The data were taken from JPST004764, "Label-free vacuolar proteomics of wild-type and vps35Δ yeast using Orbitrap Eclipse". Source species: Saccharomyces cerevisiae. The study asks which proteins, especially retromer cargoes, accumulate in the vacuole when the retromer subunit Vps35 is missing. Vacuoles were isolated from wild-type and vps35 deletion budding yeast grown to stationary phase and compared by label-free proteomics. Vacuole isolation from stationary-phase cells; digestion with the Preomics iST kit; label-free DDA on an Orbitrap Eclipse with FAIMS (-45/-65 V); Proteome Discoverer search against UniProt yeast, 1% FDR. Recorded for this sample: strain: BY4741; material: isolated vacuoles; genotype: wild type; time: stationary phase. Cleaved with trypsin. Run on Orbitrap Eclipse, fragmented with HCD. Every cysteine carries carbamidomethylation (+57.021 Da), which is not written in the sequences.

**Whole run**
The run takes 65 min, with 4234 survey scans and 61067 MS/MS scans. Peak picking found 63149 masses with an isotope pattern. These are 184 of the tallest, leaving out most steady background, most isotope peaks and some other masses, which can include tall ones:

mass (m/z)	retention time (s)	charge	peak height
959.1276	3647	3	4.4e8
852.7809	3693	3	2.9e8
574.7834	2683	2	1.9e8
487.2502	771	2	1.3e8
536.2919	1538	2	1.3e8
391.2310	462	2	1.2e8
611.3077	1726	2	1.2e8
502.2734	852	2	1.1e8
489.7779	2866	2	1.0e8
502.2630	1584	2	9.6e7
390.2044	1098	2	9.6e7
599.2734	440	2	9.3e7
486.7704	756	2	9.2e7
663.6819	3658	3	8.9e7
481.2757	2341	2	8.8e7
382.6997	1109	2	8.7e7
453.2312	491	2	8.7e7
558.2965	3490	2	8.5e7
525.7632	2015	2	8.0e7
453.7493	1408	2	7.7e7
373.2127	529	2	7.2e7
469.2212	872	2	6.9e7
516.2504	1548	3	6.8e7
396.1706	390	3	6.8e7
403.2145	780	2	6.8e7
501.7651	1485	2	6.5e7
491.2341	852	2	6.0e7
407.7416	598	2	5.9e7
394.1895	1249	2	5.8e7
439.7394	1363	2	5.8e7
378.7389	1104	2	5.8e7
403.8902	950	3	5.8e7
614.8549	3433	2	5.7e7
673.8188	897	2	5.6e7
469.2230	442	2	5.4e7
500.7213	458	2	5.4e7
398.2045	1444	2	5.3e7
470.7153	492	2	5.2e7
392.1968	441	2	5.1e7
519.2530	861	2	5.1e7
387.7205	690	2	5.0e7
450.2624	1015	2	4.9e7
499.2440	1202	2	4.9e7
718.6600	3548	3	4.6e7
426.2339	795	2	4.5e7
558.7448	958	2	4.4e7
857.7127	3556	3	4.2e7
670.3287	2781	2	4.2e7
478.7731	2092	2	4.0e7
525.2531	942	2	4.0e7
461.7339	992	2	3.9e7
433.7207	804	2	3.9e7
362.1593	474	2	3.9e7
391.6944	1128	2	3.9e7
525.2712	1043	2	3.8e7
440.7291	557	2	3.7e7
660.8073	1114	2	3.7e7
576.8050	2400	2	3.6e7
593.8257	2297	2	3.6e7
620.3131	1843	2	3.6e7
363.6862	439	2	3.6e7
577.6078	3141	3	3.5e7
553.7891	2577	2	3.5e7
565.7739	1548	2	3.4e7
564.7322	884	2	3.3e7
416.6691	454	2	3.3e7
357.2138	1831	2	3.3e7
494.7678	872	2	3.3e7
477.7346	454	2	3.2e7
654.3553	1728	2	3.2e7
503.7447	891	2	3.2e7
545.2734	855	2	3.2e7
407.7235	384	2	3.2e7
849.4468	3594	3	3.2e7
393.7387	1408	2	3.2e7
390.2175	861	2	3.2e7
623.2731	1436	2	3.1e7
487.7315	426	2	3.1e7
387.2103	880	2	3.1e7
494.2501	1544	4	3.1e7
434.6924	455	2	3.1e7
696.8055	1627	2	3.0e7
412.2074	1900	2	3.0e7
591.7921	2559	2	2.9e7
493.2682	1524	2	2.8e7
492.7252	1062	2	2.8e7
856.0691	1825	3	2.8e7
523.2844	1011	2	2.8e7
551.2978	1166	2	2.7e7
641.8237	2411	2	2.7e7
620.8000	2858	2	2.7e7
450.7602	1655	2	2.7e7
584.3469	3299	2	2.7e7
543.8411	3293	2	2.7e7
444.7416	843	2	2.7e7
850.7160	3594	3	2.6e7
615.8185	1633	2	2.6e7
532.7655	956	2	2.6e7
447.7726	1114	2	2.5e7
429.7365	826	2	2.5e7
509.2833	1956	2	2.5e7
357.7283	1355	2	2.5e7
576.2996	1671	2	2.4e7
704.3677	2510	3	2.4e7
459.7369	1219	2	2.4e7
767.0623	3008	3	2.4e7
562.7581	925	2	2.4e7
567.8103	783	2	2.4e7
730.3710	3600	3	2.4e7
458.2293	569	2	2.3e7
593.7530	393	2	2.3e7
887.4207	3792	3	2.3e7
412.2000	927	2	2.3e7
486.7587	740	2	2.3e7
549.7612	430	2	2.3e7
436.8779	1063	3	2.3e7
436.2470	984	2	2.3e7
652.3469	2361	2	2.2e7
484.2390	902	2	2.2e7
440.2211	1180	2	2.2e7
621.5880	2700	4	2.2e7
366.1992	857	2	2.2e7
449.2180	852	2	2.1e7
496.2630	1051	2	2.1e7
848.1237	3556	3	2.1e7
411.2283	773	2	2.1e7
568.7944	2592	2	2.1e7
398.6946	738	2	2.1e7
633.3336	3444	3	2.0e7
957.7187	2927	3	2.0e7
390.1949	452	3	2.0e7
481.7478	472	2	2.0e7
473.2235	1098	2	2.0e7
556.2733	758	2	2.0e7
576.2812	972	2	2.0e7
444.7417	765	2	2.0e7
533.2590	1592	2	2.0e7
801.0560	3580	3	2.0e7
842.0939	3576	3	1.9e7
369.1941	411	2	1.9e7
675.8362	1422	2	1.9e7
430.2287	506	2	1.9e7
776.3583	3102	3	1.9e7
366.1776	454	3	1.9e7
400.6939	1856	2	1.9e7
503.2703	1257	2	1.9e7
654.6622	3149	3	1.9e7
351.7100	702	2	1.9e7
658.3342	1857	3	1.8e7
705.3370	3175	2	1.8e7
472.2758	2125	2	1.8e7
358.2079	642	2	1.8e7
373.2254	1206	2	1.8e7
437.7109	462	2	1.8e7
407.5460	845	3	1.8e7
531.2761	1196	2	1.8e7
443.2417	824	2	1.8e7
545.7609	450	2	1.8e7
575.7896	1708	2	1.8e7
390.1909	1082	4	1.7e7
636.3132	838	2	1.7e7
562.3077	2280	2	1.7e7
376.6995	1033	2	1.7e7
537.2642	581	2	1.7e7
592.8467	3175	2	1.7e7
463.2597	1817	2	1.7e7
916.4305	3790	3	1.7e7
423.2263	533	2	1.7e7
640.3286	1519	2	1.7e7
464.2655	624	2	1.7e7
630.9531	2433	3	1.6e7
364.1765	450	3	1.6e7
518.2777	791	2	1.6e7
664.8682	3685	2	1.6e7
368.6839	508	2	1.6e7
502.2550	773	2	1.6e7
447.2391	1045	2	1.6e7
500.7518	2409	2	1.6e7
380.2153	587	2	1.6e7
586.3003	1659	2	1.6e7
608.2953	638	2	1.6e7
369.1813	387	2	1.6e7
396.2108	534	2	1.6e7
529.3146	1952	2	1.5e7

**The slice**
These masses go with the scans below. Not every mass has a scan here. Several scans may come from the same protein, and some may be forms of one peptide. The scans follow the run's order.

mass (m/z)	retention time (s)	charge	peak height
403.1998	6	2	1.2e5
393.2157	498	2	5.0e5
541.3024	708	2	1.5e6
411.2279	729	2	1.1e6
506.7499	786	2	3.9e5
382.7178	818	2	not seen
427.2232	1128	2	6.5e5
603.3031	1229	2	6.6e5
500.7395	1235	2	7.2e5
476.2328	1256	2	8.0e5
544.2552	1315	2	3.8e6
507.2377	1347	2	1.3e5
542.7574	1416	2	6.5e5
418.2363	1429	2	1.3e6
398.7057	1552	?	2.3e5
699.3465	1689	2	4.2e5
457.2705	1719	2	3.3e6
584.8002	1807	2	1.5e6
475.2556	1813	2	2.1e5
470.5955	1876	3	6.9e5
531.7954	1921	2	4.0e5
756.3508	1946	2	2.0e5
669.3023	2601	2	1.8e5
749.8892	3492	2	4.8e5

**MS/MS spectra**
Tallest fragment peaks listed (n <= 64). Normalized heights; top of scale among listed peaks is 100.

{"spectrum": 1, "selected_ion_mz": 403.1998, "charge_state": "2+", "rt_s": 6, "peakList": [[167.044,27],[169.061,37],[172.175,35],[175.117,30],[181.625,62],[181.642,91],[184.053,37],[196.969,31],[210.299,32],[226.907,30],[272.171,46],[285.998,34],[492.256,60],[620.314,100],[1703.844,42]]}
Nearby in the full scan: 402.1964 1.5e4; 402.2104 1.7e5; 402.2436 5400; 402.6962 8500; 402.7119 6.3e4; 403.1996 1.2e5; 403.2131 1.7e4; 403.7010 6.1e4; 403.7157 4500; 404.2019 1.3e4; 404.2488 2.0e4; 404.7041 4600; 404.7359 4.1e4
Explained peaks:
- 169.061: b2-NH3
- 175.117: y1
- 272.171: y2
- 492.256: y4
- 620.314: y5
Best match: GQQGYPR [firm]
Source protein: Heat shock protein 42 (HSP42, Q12329)

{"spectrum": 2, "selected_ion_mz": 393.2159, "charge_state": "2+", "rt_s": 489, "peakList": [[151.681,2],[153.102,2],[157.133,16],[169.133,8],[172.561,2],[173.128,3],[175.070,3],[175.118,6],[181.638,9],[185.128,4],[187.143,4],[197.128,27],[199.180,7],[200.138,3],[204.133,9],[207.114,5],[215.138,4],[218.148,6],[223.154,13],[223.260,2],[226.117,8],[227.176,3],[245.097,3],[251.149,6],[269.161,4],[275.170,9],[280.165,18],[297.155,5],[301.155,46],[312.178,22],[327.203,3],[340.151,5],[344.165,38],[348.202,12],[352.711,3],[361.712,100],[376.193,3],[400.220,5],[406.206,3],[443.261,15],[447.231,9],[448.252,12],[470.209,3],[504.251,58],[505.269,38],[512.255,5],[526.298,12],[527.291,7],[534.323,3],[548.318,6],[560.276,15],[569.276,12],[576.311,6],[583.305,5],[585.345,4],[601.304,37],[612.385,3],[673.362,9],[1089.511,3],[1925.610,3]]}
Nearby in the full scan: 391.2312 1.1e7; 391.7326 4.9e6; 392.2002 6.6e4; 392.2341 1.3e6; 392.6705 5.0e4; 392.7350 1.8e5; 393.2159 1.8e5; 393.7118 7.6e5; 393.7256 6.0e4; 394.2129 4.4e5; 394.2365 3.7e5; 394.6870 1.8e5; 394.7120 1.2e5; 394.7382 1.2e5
Explained peaks:
- 157.133: a2
- 175.118: y1
- 185.128: b2
- 226.117: PGA internal
- 301.155: y6^2
- 376.193: y3
- 447.231: y4
- 504.251: y5
- 601.304: y6
Best match: ALPGANSR [firm]
Source protein: Heat shock protein 42 (HSP42, Q12329)

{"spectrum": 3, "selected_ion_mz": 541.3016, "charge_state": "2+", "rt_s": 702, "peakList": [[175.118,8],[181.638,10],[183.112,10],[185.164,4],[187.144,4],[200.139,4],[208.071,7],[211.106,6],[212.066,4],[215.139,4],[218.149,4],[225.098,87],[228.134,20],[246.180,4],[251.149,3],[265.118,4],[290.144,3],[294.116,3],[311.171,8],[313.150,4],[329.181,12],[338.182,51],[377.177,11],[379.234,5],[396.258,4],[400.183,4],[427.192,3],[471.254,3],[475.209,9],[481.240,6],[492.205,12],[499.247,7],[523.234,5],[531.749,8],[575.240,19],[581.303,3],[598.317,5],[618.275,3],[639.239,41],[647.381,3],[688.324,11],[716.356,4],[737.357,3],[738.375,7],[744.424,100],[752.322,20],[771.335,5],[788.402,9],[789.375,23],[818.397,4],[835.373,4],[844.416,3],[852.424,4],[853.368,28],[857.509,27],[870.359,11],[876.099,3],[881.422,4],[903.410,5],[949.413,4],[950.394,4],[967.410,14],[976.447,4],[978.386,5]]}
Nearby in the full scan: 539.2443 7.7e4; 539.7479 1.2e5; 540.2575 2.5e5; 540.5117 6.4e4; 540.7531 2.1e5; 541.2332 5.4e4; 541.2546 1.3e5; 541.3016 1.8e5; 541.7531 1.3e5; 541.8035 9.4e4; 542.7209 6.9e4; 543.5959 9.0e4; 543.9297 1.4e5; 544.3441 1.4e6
Explained peaks:
- 225.098: b2
- 246.180: y2
- 313.150: PTN internal
- 338.182: b3
- 400.183: PTNS internal
- 499.247: PTNSV internal
- 598.317: PTNSVV internal
- 737.357: b7
- 744.424: y7
- 857.509: y8
Best match: SHIPTNSVVK [firm]
Source protein: Malate dehydrogenase, mitochondrial (MDH1, P17505)

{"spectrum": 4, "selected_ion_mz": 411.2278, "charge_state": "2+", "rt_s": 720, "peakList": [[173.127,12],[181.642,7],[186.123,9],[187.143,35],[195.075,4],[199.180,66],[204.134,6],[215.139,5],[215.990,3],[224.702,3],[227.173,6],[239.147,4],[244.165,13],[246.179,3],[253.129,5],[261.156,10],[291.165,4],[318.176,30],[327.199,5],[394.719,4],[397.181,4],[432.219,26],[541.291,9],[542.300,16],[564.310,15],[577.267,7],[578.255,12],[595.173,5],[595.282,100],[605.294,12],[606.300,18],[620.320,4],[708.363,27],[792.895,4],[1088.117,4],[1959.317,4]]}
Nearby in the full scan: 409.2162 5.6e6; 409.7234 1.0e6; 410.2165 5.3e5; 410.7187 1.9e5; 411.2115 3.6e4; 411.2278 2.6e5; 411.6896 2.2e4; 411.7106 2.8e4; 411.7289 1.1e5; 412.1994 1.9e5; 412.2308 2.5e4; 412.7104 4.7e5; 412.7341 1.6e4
Explained peaks:
- 186.123: y2-H2O
- 199.180: a2
- 204.134: y2
- 227.173: b2
- 261.156: y3
- 318.176: y4
- 432.219: y5
- 578.255: y6-NH3
- 595.282: y6
- 708.363: y7
Best match: LIYNGGGK [firm]
Source protein: Subtilisin-like protease 3 (YSP3, P25036)

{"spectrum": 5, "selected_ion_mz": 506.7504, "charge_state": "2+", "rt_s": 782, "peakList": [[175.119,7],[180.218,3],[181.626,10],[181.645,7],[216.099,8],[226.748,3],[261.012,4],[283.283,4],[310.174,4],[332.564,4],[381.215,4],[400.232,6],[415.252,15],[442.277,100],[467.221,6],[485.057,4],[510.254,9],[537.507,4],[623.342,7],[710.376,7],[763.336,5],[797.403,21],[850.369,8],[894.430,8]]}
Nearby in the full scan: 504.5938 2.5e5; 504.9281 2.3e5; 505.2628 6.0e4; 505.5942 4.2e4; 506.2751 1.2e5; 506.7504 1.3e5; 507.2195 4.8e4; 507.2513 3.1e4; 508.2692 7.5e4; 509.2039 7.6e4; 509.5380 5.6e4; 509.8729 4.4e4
Explained peaks:
- 216.099: b2
- 310.174: y2
- 381.215: y3
- 510.254: y4
- 623.342: y5
- 710.376: y6
- 797.403: y7
- 894.430: y8-NH3
Best match: TNSSLEAYK [firm]
Source protein: Protein BMH2 (BMH2, P34730)

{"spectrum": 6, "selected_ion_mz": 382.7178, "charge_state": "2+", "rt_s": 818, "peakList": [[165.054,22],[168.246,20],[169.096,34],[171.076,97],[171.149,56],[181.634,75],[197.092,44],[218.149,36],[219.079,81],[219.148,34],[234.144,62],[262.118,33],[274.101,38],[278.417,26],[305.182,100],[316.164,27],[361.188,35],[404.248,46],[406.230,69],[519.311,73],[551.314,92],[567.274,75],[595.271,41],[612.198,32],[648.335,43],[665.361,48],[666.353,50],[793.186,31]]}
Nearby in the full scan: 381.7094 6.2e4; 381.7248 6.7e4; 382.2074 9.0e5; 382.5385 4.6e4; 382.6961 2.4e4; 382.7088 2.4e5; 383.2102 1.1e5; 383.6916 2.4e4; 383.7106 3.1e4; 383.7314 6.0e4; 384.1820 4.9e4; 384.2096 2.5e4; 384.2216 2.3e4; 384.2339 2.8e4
Explained peaks:
- 197.092: b2-NH3
- 234.144: y2
- 305.182: y3
- 361.188: b3
- 404.248: y4
- 551.314: y5
- 648.335: y6-NH3
- 665.361: y6
Best match: VNFVASK [firm]
Source protein: Malate dehydrogenase, mitochondrial (MDH1, P17505)

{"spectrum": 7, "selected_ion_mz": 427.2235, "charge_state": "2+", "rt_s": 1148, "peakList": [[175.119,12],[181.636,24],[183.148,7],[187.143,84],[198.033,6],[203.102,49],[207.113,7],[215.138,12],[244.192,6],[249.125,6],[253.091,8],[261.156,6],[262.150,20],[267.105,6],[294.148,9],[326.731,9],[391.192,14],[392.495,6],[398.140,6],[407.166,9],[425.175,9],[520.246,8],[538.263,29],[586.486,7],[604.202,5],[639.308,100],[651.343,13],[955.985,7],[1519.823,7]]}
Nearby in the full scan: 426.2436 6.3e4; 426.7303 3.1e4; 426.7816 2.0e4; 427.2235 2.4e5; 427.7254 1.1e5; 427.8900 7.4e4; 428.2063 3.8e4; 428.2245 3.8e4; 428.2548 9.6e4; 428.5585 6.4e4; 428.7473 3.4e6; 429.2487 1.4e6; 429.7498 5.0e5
Explained peaks:
- 175.119: y1
- 187.143: a2
- 215.138: b2
- 249.125: TF internal
- 262.150: y2
- 391.192: y3
- 520.246: y4-H2O
- 538.263: y4
- 639.308: y5
Best match: TLTFESR [firm]
Source protein: Vacuolar membrane protease (PFF1, P38244) (or a close relative)

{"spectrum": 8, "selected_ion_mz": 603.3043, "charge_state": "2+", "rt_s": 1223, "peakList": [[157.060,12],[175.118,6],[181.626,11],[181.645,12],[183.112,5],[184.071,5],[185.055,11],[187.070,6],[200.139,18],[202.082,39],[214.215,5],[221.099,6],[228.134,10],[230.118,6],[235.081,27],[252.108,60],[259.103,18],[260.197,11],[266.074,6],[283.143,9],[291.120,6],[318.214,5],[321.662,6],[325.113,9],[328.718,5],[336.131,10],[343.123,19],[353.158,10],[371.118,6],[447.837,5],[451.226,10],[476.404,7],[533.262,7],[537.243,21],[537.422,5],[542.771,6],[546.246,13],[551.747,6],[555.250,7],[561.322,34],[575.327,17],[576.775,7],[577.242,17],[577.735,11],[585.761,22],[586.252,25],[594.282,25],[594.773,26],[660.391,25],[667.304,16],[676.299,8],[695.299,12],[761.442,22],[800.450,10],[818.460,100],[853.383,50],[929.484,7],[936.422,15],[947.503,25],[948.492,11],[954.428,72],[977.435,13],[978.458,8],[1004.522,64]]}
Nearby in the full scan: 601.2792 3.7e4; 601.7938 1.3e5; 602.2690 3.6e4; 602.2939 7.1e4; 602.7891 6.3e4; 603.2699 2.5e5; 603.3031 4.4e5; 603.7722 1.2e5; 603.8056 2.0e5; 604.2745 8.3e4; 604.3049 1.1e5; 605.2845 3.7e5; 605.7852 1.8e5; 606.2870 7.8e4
Explained peaks:
- 184.071: b2-H2O
- 185.055: b2-NH3
- 202.082: b2
- 259.103: b3
- 260.197: y2
- 371.118: b4-NH3
- 561.322: y5
- 660.391: y6
- 761.442: y7
- 800.450: y8-H2O
- 818.460: y8
- 929.484: y9-H2O
- 947.503: y9
- 1004.522: y10
Best match: SNGEGTVSDVIK [firm]
Source protein: Subtilisin-like protease 3 (YSP3, P25036)

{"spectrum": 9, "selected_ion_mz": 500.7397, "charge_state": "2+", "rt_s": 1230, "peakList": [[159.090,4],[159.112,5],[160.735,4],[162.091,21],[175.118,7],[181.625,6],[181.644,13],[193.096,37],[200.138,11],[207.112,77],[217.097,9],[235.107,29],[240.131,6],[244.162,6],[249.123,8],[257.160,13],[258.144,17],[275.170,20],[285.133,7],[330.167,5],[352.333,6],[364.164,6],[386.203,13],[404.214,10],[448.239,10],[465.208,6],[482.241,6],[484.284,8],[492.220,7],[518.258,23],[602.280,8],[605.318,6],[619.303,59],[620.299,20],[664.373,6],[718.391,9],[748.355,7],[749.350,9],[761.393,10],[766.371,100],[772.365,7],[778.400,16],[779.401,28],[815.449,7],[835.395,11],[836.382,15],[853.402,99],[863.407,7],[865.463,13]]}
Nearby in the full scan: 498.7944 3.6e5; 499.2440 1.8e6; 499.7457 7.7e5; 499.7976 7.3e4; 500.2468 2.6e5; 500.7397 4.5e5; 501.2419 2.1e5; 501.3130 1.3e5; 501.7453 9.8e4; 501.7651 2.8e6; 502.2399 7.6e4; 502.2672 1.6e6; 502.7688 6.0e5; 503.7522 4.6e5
Explained peaks:
- 207.112: a2
- 217.097: b2-H2O
- 235.107: b2
- 249.123: FT internal
- 257.160: y2-H2O
- 258.144: y2-NH3
- 275.170: y2
- 364.164: b3-H2O
- 386.203: y3-H2O
- 404.214: y3
- 465.208: b4-H2O
- 518.258: y4
- 602.280: y5-NH3
- 619.303: y5
- 748.355: y6-H2O
- 749.350: y6-NH3
- 766.371: y6
- 835.395: y7-H2O
- 836.382: y7-NH3
- 853.402: y7
Best match: FSFTNEQK [firm]
Source protein: Vacuolar membrane protease (PFF1, P38244) (or a close relative)

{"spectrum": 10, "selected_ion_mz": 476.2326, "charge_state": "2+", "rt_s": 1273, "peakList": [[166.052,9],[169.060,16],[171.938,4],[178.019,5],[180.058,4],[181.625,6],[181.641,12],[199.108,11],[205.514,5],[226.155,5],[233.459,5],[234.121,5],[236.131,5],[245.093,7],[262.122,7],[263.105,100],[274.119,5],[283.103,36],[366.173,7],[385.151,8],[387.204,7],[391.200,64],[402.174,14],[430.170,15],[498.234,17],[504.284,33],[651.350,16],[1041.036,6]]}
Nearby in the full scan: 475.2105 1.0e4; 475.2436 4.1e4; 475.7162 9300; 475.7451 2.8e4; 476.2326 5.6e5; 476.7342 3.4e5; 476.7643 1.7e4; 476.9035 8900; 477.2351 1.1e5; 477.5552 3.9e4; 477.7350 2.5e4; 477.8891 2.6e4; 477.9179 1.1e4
Explained peaks:
- 166.052: y1
- 169.060: b2-H2O
- 199.108: y2-CH4SO
- 226.155: KP internal
- 245.093: y2-H2O
- 263.105: y2
- 283.103: b3-H2O
- 391.200: y3
- 430.170: b4-H2O
- 504.284: y4
- 651.350: y5
Best match: EGNFLKPM[Oxidation] [firm]
Source protein: Vacuolar membrane protease (PFF1, P38244) (or a close relative)

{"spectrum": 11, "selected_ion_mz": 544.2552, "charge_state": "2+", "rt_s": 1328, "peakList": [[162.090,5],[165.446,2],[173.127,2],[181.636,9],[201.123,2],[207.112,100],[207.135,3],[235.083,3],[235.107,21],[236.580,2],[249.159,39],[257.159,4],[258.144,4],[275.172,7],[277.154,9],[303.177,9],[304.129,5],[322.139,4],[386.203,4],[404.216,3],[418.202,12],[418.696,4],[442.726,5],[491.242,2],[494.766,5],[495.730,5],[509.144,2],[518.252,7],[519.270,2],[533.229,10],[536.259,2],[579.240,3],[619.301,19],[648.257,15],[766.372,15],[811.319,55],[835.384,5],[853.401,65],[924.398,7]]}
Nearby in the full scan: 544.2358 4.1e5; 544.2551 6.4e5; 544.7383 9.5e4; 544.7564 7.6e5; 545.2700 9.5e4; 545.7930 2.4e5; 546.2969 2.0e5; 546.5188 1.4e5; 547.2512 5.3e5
Relative to scan 9, this peptide measures about 87.03 Da heavier. Shared peaks include that scan's y2, y3, y4, y5, y6 and y7. Shifted by that mass: that scan's b2 to 322.139 (b3 here).
Explained peaks:
- 207.112: a2
- 235.107: b2
- 257.159: y2-H2O
- 258.144: y2-NH3
- 275.172: y2
- 304.129: b3-H2O
- 322.139: b3
- 386.203: y3-H2O
- 404.216: y3
- 418.202: y7-H2O^2
- 418.696: y7-NH3^2
- 518.252: y4
- 619.301: y5
- 766.372: y6
- 835.384: y7-H2O
- 853.401: y7
Best match: SFSFTNEQK [firm]
Source protein: Vacuolar membrane protease (PFF1, P38244) (or a close relative)

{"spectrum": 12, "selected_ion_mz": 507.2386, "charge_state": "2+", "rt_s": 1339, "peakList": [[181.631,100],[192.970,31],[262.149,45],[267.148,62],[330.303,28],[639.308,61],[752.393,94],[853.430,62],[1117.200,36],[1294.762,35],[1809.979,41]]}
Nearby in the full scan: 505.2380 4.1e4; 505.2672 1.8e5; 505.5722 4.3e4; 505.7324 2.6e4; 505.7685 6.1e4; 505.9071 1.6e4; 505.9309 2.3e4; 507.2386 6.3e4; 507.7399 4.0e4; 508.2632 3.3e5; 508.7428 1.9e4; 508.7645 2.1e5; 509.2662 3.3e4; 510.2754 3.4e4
Explained peaks:
- 262.149: y2
- 639.308: y5
- 752.393: y6
- 853.430: y7
Best match: CTLTFESR [firm]
Source protein: Vacuolar membrane protease (PFF1, P38244) (or a close relative)

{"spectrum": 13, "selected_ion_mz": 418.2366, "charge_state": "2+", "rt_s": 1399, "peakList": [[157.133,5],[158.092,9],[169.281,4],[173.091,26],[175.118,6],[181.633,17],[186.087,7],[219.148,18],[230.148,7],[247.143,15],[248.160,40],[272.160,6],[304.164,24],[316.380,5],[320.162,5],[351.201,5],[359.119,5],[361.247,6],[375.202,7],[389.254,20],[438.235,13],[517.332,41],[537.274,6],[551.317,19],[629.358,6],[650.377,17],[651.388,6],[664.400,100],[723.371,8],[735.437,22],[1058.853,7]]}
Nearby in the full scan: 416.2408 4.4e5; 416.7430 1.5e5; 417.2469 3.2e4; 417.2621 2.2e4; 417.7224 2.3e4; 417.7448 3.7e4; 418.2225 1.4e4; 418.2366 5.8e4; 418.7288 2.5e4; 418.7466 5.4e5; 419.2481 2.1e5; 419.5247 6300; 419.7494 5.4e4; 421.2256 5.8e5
Explained peaks:
- 158.092: a2
- 186.087: b2
- 351.201: y3
- 438.235: y4
- 551.317: y5
- 650.377: y6
Best match: NAVLSGFK [good]
Source protein: Malate dehydrogenase, mitochondrial (MDH1, P17505)

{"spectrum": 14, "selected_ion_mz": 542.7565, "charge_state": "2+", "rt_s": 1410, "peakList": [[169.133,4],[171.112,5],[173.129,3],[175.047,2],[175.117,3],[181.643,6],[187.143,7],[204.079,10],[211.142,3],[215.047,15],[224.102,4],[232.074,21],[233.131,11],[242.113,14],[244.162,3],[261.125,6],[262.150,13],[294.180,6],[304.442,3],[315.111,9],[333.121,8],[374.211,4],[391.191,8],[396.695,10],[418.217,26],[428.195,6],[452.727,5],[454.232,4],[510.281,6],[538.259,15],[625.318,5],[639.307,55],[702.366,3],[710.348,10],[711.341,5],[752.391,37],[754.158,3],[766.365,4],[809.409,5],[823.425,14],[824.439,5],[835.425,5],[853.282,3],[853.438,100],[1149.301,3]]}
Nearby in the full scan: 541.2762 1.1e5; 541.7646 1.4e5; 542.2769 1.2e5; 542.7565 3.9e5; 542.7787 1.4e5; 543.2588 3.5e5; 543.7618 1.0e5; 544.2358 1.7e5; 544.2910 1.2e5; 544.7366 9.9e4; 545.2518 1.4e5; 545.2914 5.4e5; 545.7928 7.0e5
Against scan 12, the neutral mass is about 71.04 Da heavier. The peaks in common include that scan's y2, y5, y6 and y7.
Explained peaks:
- 175.117: y1
- 204.079: a2
- 232.074: b2
- 262.150: y2
- 315.111: b3-H2O
- 333.121: b3
- 391.191: y3
- 418.217: y7-H2O^2
- 428.195: b4-H2O
- 538.259: y4
- 639.307: y5
- 752.391: y6
- 835.425: y7-H2O
- 853.438: y7
Best match: ACTLTFESR [firm]
Source protein: Vacuolar membrane protease (PFF1, P38244) (or a close relative)

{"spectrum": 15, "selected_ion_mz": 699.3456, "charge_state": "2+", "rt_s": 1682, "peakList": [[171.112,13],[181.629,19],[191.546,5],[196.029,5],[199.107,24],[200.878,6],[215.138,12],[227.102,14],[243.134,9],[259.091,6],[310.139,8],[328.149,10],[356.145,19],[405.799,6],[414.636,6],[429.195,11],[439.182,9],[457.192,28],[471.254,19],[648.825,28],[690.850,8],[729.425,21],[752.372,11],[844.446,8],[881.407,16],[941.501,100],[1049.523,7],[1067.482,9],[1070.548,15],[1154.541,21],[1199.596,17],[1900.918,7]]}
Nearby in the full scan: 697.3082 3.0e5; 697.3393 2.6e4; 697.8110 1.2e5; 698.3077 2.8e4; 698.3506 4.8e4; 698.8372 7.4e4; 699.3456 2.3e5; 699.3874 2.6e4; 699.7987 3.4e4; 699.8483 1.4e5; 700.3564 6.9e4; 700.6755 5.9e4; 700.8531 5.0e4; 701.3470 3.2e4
Explained peaks:
- 171.112: a2
- 199.107: b2
- 227.102: PE internal
- 259.091: EE internal
- 310.139: b3-H2O
- 328.149: b3
- 356.145: PEE internal
- 429.195: a4
- 439.182: b4-H2O
- 457.192: b4
- 471.254: y9^2
- 648.825: y12^2
- 729.425: y7
- 844.446: y8
- 941.501: y9
- 1070.548: y10
- 1199.596: y11
Best match: TPEEPDGLNNALK [firm]
Source protein: Malate dehydrogenase, mitochondrial (MDH1, P17505)

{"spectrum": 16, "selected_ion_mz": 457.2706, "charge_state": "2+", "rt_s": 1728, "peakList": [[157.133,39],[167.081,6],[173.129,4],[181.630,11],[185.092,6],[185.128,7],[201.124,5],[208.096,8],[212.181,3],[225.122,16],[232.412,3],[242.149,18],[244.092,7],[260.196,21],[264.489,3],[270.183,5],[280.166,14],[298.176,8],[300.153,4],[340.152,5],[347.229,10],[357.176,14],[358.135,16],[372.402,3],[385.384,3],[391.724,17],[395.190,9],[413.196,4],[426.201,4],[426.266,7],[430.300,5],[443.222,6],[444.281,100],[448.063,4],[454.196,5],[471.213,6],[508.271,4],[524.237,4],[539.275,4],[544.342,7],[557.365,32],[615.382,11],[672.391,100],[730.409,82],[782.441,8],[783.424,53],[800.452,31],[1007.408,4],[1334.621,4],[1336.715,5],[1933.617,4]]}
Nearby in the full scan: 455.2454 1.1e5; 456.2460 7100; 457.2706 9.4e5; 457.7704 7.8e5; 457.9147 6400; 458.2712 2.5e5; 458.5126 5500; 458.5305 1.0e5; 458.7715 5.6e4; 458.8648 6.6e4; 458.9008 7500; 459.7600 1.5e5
Explained peaks:
- 167.081: PS-H2O internal
- 173.129: SI-CO internal
- 185.092: PS internal
- 201.124: SI internal
- 225.122: b2-NH3
- 242.149: b2
- 244.092: QD internal
- 260.196: y2
- 270.183: y5-H2O^2
- 280.166: LPS-H2O internal
- 298.176: LPS internal
- 340.152: b3-NH3
- 347.229: y3
- 357.176: b3
- 391.724: y7-H2O^2
- 426.266: y4-H2O
- 444.281: y4
- 557.365: y5
- 672.391: y6
- 782.441: y7-H2O
- 783.424: y7-NH3
- 800.452: y7
Best match: LQDLPSIK [firm]
Source protein: Vacuolar membrane protease (PFF1, P38244) (or a close relative)

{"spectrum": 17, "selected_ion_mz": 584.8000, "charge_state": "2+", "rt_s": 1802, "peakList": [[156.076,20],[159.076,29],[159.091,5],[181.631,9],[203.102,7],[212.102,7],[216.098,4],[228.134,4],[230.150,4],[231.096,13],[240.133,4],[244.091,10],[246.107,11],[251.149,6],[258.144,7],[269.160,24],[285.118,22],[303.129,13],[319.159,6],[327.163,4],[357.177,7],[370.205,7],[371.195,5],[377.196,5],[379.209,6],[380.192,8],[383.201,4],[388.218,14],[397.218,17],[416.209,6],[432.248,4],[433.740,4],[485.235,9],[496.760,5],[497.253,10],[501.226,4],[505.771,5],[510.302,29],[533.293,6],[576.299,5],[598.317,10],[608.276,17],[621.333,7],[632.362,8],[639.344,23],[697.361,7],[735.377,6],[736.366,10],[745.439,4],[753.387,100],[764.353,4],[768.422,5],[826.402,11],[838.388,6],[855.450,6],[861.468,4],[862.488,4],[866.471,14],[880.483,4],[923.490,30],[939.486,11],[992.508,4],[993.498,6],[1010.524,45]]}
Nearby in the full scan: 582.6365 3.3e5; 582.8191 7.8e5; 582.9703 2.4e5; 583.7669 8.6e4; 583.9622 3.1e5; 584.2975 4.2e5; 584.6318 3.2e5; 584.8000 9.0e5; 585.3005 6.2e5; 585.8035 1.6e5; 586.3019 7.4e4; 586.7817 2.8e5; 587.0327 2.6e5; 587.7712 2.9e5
Explained peaks:
- 156.076: y1
- 159.076: b2
- 216.098: ASG internal
- 228.134: IN internal
- 240.133: SGI-H2O internal
- 244.091: NE internal
- 246.107: b3
- 251.149: y2-H2O
- 258.144: SGI internal
- 269.160: y2
- 285.118: b4-H2O
- 303.129: b4
- 357.177: INE internal
- 377.196: y6^2
- 379.209: y3-H2O
- 380.192: y3-NH3
- 388.218: a5
- 397.218: y3
- 416.209: b5
- 433.740: y7^2
- 485.235: NELQ internal
- 496.760: y9-H2O^2
- 497.253: y9-NH3^2
- 510.302: y4
- 621.333: y5-H2O
- 639.344: y5
- 735.377: y6-H2O
- 736.366: y6-NH3
- 753.387: y6
- 866.471: y7
- 923.490: y8
- 992.508: y9-H2O
- 993.498: y9-NH3
- 1010.524: y9
Best match: SASGINELQLH [firm]
Source protein: Vacuolar membrane protease (PFF1, P38244) (or a close relative)

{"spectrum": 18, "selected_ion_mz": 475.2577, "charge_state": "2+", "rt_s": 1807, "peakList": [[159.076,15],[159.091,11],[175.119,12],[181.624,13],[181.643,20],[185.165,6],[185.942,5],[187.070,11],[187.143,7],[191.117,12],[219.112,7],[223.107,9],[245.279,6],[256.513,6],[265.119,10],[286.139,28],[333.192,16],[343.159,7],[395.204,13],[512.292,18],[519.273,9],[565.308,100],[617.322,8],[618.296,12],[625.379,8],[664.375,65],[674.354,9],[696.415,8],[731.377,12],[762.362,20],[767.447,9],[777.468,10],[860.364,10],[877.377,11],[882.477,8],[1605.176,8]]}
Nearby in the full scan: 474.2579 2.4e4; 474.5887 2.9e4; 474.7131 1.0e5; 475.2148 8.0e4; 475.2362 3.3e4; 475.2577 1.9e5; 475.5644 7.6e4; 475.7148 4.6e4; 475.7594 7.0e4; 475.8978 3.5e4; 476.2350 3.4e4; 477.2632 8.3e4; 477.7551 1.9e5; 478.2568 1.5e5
Explained peaks:
- 175.119: y1
- 286.139: b3
- 395.204: y3
- 565.308: y5
- 664.375: y6
Best match: GDIVGIGYR [firm]
Source protein: Protein EAR1 (EAR1, Q03212)
Apparently also in the isolation window: YESYDAALSLHR (3+), giving y4 512.292, y5 625.379, y6 696.415, y7 767.447, y8 882.477

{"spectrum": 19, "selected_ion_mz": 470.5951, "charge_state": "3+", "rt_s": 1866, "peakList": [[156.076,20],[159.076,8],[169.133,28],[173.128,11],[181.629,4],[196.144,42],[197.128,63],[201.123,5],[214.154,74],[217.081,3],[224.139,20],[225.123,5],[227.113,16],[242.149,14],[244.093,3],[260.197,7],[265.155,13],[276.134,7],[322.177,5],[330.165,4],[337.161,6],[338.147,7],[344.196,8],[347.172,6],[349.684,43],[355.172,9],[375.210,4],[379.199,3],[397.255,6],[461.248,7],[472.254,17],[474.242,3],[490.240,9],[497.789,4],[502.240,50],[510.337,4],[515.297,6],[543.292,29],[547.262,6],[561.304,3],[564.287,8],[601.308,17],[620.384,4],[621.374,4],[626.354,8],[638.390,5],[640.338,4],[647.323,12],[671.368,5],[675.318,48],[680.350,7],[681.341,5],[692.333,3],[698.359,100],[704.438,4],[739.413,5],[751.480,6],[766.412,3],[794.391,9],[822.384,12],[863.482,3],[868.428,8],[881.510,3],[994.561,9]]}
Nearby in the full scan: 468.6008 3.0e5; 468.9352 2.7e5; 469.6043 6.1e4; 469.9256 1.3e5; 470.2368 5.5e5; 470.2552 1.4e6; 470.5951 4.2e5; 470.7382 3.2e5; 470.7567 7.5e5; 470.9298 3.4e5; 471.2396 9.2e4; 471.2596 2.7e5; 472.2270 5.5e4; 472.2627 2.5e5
Compared with scan 17, the neutral mass is about 241.18 Da heavier. The peaks in common include scan 17's b2. Shifted by that mass: that scan's y1 to 397.255 (y3 here), y2 to 510.337 (y4 here), y3 to 638.390 (y5 here), y4 to 751.480 (y6 here), y6 to 994.561 (y8 here).
Explained peaks:
- 159.076: b2
- 260.197: y2
- 397.255: y3
- 497.789: y8^2
- 510.337: y4
- 621.374: y5-NH3
- 626.354: y11^2
- 638.390: y5
- 751.480: y6
- 994.561: y8
Best match: SASGINELQLHKL [good]
Source protein: Vacuolar membrane protease (PFF1, P38244) (or a close relative)

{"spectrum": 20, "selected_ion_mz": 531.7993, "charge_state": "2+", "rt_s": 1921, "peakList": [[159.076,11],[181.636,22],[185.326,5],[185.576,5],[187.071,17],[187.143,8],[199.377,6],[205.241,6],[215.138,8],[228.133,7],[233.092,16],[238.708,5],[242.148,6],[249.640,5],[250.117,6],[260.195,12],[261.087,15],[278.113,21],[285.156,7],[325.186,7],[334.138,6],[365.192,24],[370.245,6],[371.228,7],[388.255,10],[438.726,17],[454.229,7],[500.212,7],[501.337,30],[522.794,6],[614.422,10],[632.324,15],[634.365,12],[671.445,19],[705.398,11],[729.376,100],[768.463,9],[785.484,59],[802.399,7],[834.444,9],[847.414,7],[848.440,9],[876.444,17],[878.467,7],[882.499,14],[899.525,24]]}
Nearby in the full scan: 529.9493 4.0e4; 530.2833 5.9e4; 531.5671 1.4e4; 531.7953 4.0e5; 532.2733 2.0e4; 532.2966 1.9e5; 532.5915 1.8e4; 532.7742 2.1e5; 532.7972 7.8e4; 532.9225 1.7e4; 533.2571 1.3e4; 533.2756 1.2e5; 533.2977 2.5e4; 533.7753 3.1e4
Explained peaks:
- 250.117: a2
- 260.195: y2
- 261.087: b2-NH3
- 278.113: b2
- 285.156: NGL internal
- 370.245: y3-H2O
- 371.228: y3-NH3
- 388.255: y3
- 501.337: y4
- 522.794: prec-H2O^2
- 614.422: y5
- 671.445: y6
- 768.463: y7-NH3
- 785.484: y7
- 882.499: y8-NH3
- 899.525: y8
Best match: YNNGLLQIK [firm]
Source protein: Heat shock protein 42 (HSP42, Q12329)

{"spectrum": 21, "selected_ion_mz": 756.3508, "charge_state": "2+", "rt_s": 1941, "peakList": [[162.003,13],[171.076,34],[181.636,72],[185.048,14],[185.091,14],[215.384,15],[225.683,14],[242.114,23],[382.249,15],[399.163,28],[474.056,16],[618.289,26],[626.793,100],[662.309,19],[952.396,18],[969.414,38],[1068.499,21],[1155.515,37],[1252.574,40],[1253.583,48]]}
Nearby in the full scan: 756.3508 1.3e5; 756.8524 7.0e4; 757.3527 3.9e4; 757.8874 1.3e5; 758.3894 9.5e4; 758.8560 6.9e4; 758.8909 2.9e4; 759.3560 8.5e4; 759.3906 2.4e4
Explained peaks:
- 171.076: b2-H2O
- 185.091: PS internal
- 242.114: b3-H2O
- 399.163: y3
- 618.289: y11-NH3^2
- 626.793: y11^2
- 662.309: y12^2
- 952.396: y8-NH3
- 969.414: y8
- 1068.499: y9
- 1155.515: y10
- 1252.574: y11
- 1253.583: y11 M+1
Best match: TSAPSVNDDLLHNE [good]
Source protein: Dihydroxyacetone kinase 1 (DAK1, P54838)

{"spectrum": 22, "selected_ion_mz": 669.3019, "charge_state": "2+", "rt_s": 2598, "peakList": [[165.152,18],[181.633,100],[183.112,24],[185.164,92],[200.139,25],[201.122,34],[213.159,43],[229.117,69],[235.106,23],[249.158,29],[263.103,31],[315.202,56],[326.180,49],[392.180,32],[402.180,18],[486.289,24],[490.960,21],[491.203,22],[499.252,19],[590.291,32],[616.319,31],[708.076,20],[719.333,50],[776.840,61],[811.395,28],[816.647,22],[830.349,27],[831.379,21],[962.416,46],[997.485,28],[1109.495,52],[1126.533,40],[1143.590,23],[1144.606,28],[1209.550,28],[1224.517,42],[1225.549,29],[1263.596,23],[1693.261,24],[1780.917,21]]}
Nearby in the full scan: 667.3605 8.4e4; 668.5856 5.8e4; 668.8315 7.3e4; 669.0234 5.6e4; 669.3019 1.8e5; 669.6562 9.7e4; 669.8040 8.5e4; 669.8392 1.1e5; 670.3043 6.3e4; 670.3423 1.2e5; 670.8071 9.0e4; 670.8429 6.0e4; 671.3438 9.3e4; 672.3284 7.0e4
Explained peaks:
- 201.122: a2
- 229.117: b2
- 326.180: y3
- 590.291: y5
- 719.333: y6
- 962.416: y8
- 1109.495: y9
- 1224.517: y10
Best match: LDFDQETYHIG [firm]
Source protein: Vacuolar membrane protease (PFF1, P38244) (or a close relative)

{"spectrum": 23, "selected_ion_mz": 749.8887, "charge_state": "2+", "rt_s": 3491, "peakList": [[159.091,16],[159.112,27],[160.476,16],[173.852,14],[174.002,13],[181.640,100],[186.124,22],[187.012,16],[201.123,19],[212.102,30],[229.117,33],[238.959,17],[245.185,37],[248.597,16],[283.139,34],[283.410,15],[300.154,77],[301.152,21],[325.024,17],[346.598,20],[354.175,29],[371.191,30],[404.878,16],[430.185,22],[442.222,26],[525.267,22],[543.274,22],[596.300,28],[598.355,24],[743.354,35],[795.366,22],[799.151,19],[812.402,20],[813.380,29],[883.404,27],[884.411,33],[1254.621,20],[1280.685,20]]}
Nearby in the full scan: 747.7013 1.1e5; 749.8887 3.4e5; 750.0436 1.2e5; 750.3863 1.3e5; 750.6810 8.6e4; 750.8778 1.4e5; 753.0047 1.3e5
Explained peaks:
- 201.123: a2
- 229.117: b2
- 245.185: y2
- 283.139: APN internal
- 300.154: b3
- 354.175: APNA internal
- 371.191: b4
- 442.222: b5
- 525.267: b6-H2O
- 543.274: b6
- 596.300: b7-H2O
- 598.355: y6
- 743.354: b8
- 883.404: b10-H2O
Best match: DLAAATAESAPNAAIL [firm]
Source protein: Malate dehydrogenase, mitochondrial (MDH1, P17505)

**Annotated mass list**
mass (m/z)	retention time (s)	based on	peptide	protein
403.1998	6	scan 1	GQQGYPR	HSP42
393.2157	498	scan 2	ALPGANSR	HSP42
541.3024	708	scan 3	SHIPTNSVVK	MDH1
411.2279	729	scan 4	LIYNGGGK	YSP3
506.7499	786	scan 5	TNSSLEAYK	BMH2
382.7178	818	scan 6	VNFVASK	MDH1
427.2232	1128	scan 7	TLTFESR	PFF1 (or a close relative)
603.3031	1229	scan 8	SNGEGTVSDVIK	YSP3
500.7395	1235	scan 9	FSFTNEQK	PFF1 (or a close relative)
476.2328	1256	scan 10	EGNFLKPM[Oxidation]	PFF1 (or a close relative)
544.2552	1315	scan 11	SFSFTNEQK	PFF1 (or a close relative)
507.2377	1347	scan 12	CTLTFESR	PFF1 (or a close relative)
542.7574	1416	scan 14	ACTLTFESR	PFF1 (or a close relative)
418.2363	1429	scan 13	NAVLSGFK	MDH1
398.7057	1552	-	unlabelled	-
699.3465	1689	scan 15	TPEEPDGLNNALK	MDH1
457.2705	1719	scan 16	LQDLPSIK	PFF1 (or a close relative)
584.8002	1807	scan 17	SASGINELQLH	PFF1 (or a close relative)
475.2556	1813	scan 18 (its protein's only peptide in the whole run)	GDIVGIGYR	EAR1 (rests on one peptide)
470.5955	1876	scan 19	SASGINELQLHKL	PFF1 (or a close relative)
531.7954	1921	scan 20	YNNGLLQIK	HSP42
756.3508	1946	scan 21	TSAPSVNDDLLHNE	DAK1
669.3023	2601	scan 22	LDFDQETYHIG	PFF1 (or a close relative)
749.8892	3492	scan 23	DLAAATAESAPNAAIL	MDH1

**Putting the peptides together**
- Scans 1, 2 and 20: 3 peptides of Heat shock protein 42 (HSP42, Q12329). These scans cover residues 25-31, 260-267 and 328-336 of its 375 residues.
- Scans 3, 6, 13, 15 and 23: 5 peptides of Malate dehydrogenase, mitochondrial (MDH1, P17505). These scans cover residues 62-71, 74-86, 118-133, 254-261 and 328-334 of its 334 residues.
- Scans 4 and 8: 2 peptides of Subtilisin-like protease 3 (YSP3, P25036). These scans cover residues 274-285 and 465-472 of its 478 residues.
- Scans 7, 9, 10, 11, 12, 14, 16, 17, 19 and 22: 10 peptides of Vacuolar membrane protease (PFF1, P38244). These scans cover residues 746-761, 834-842, 873-895 and 957-965 of its 976 residues. Each could also come from a close relative.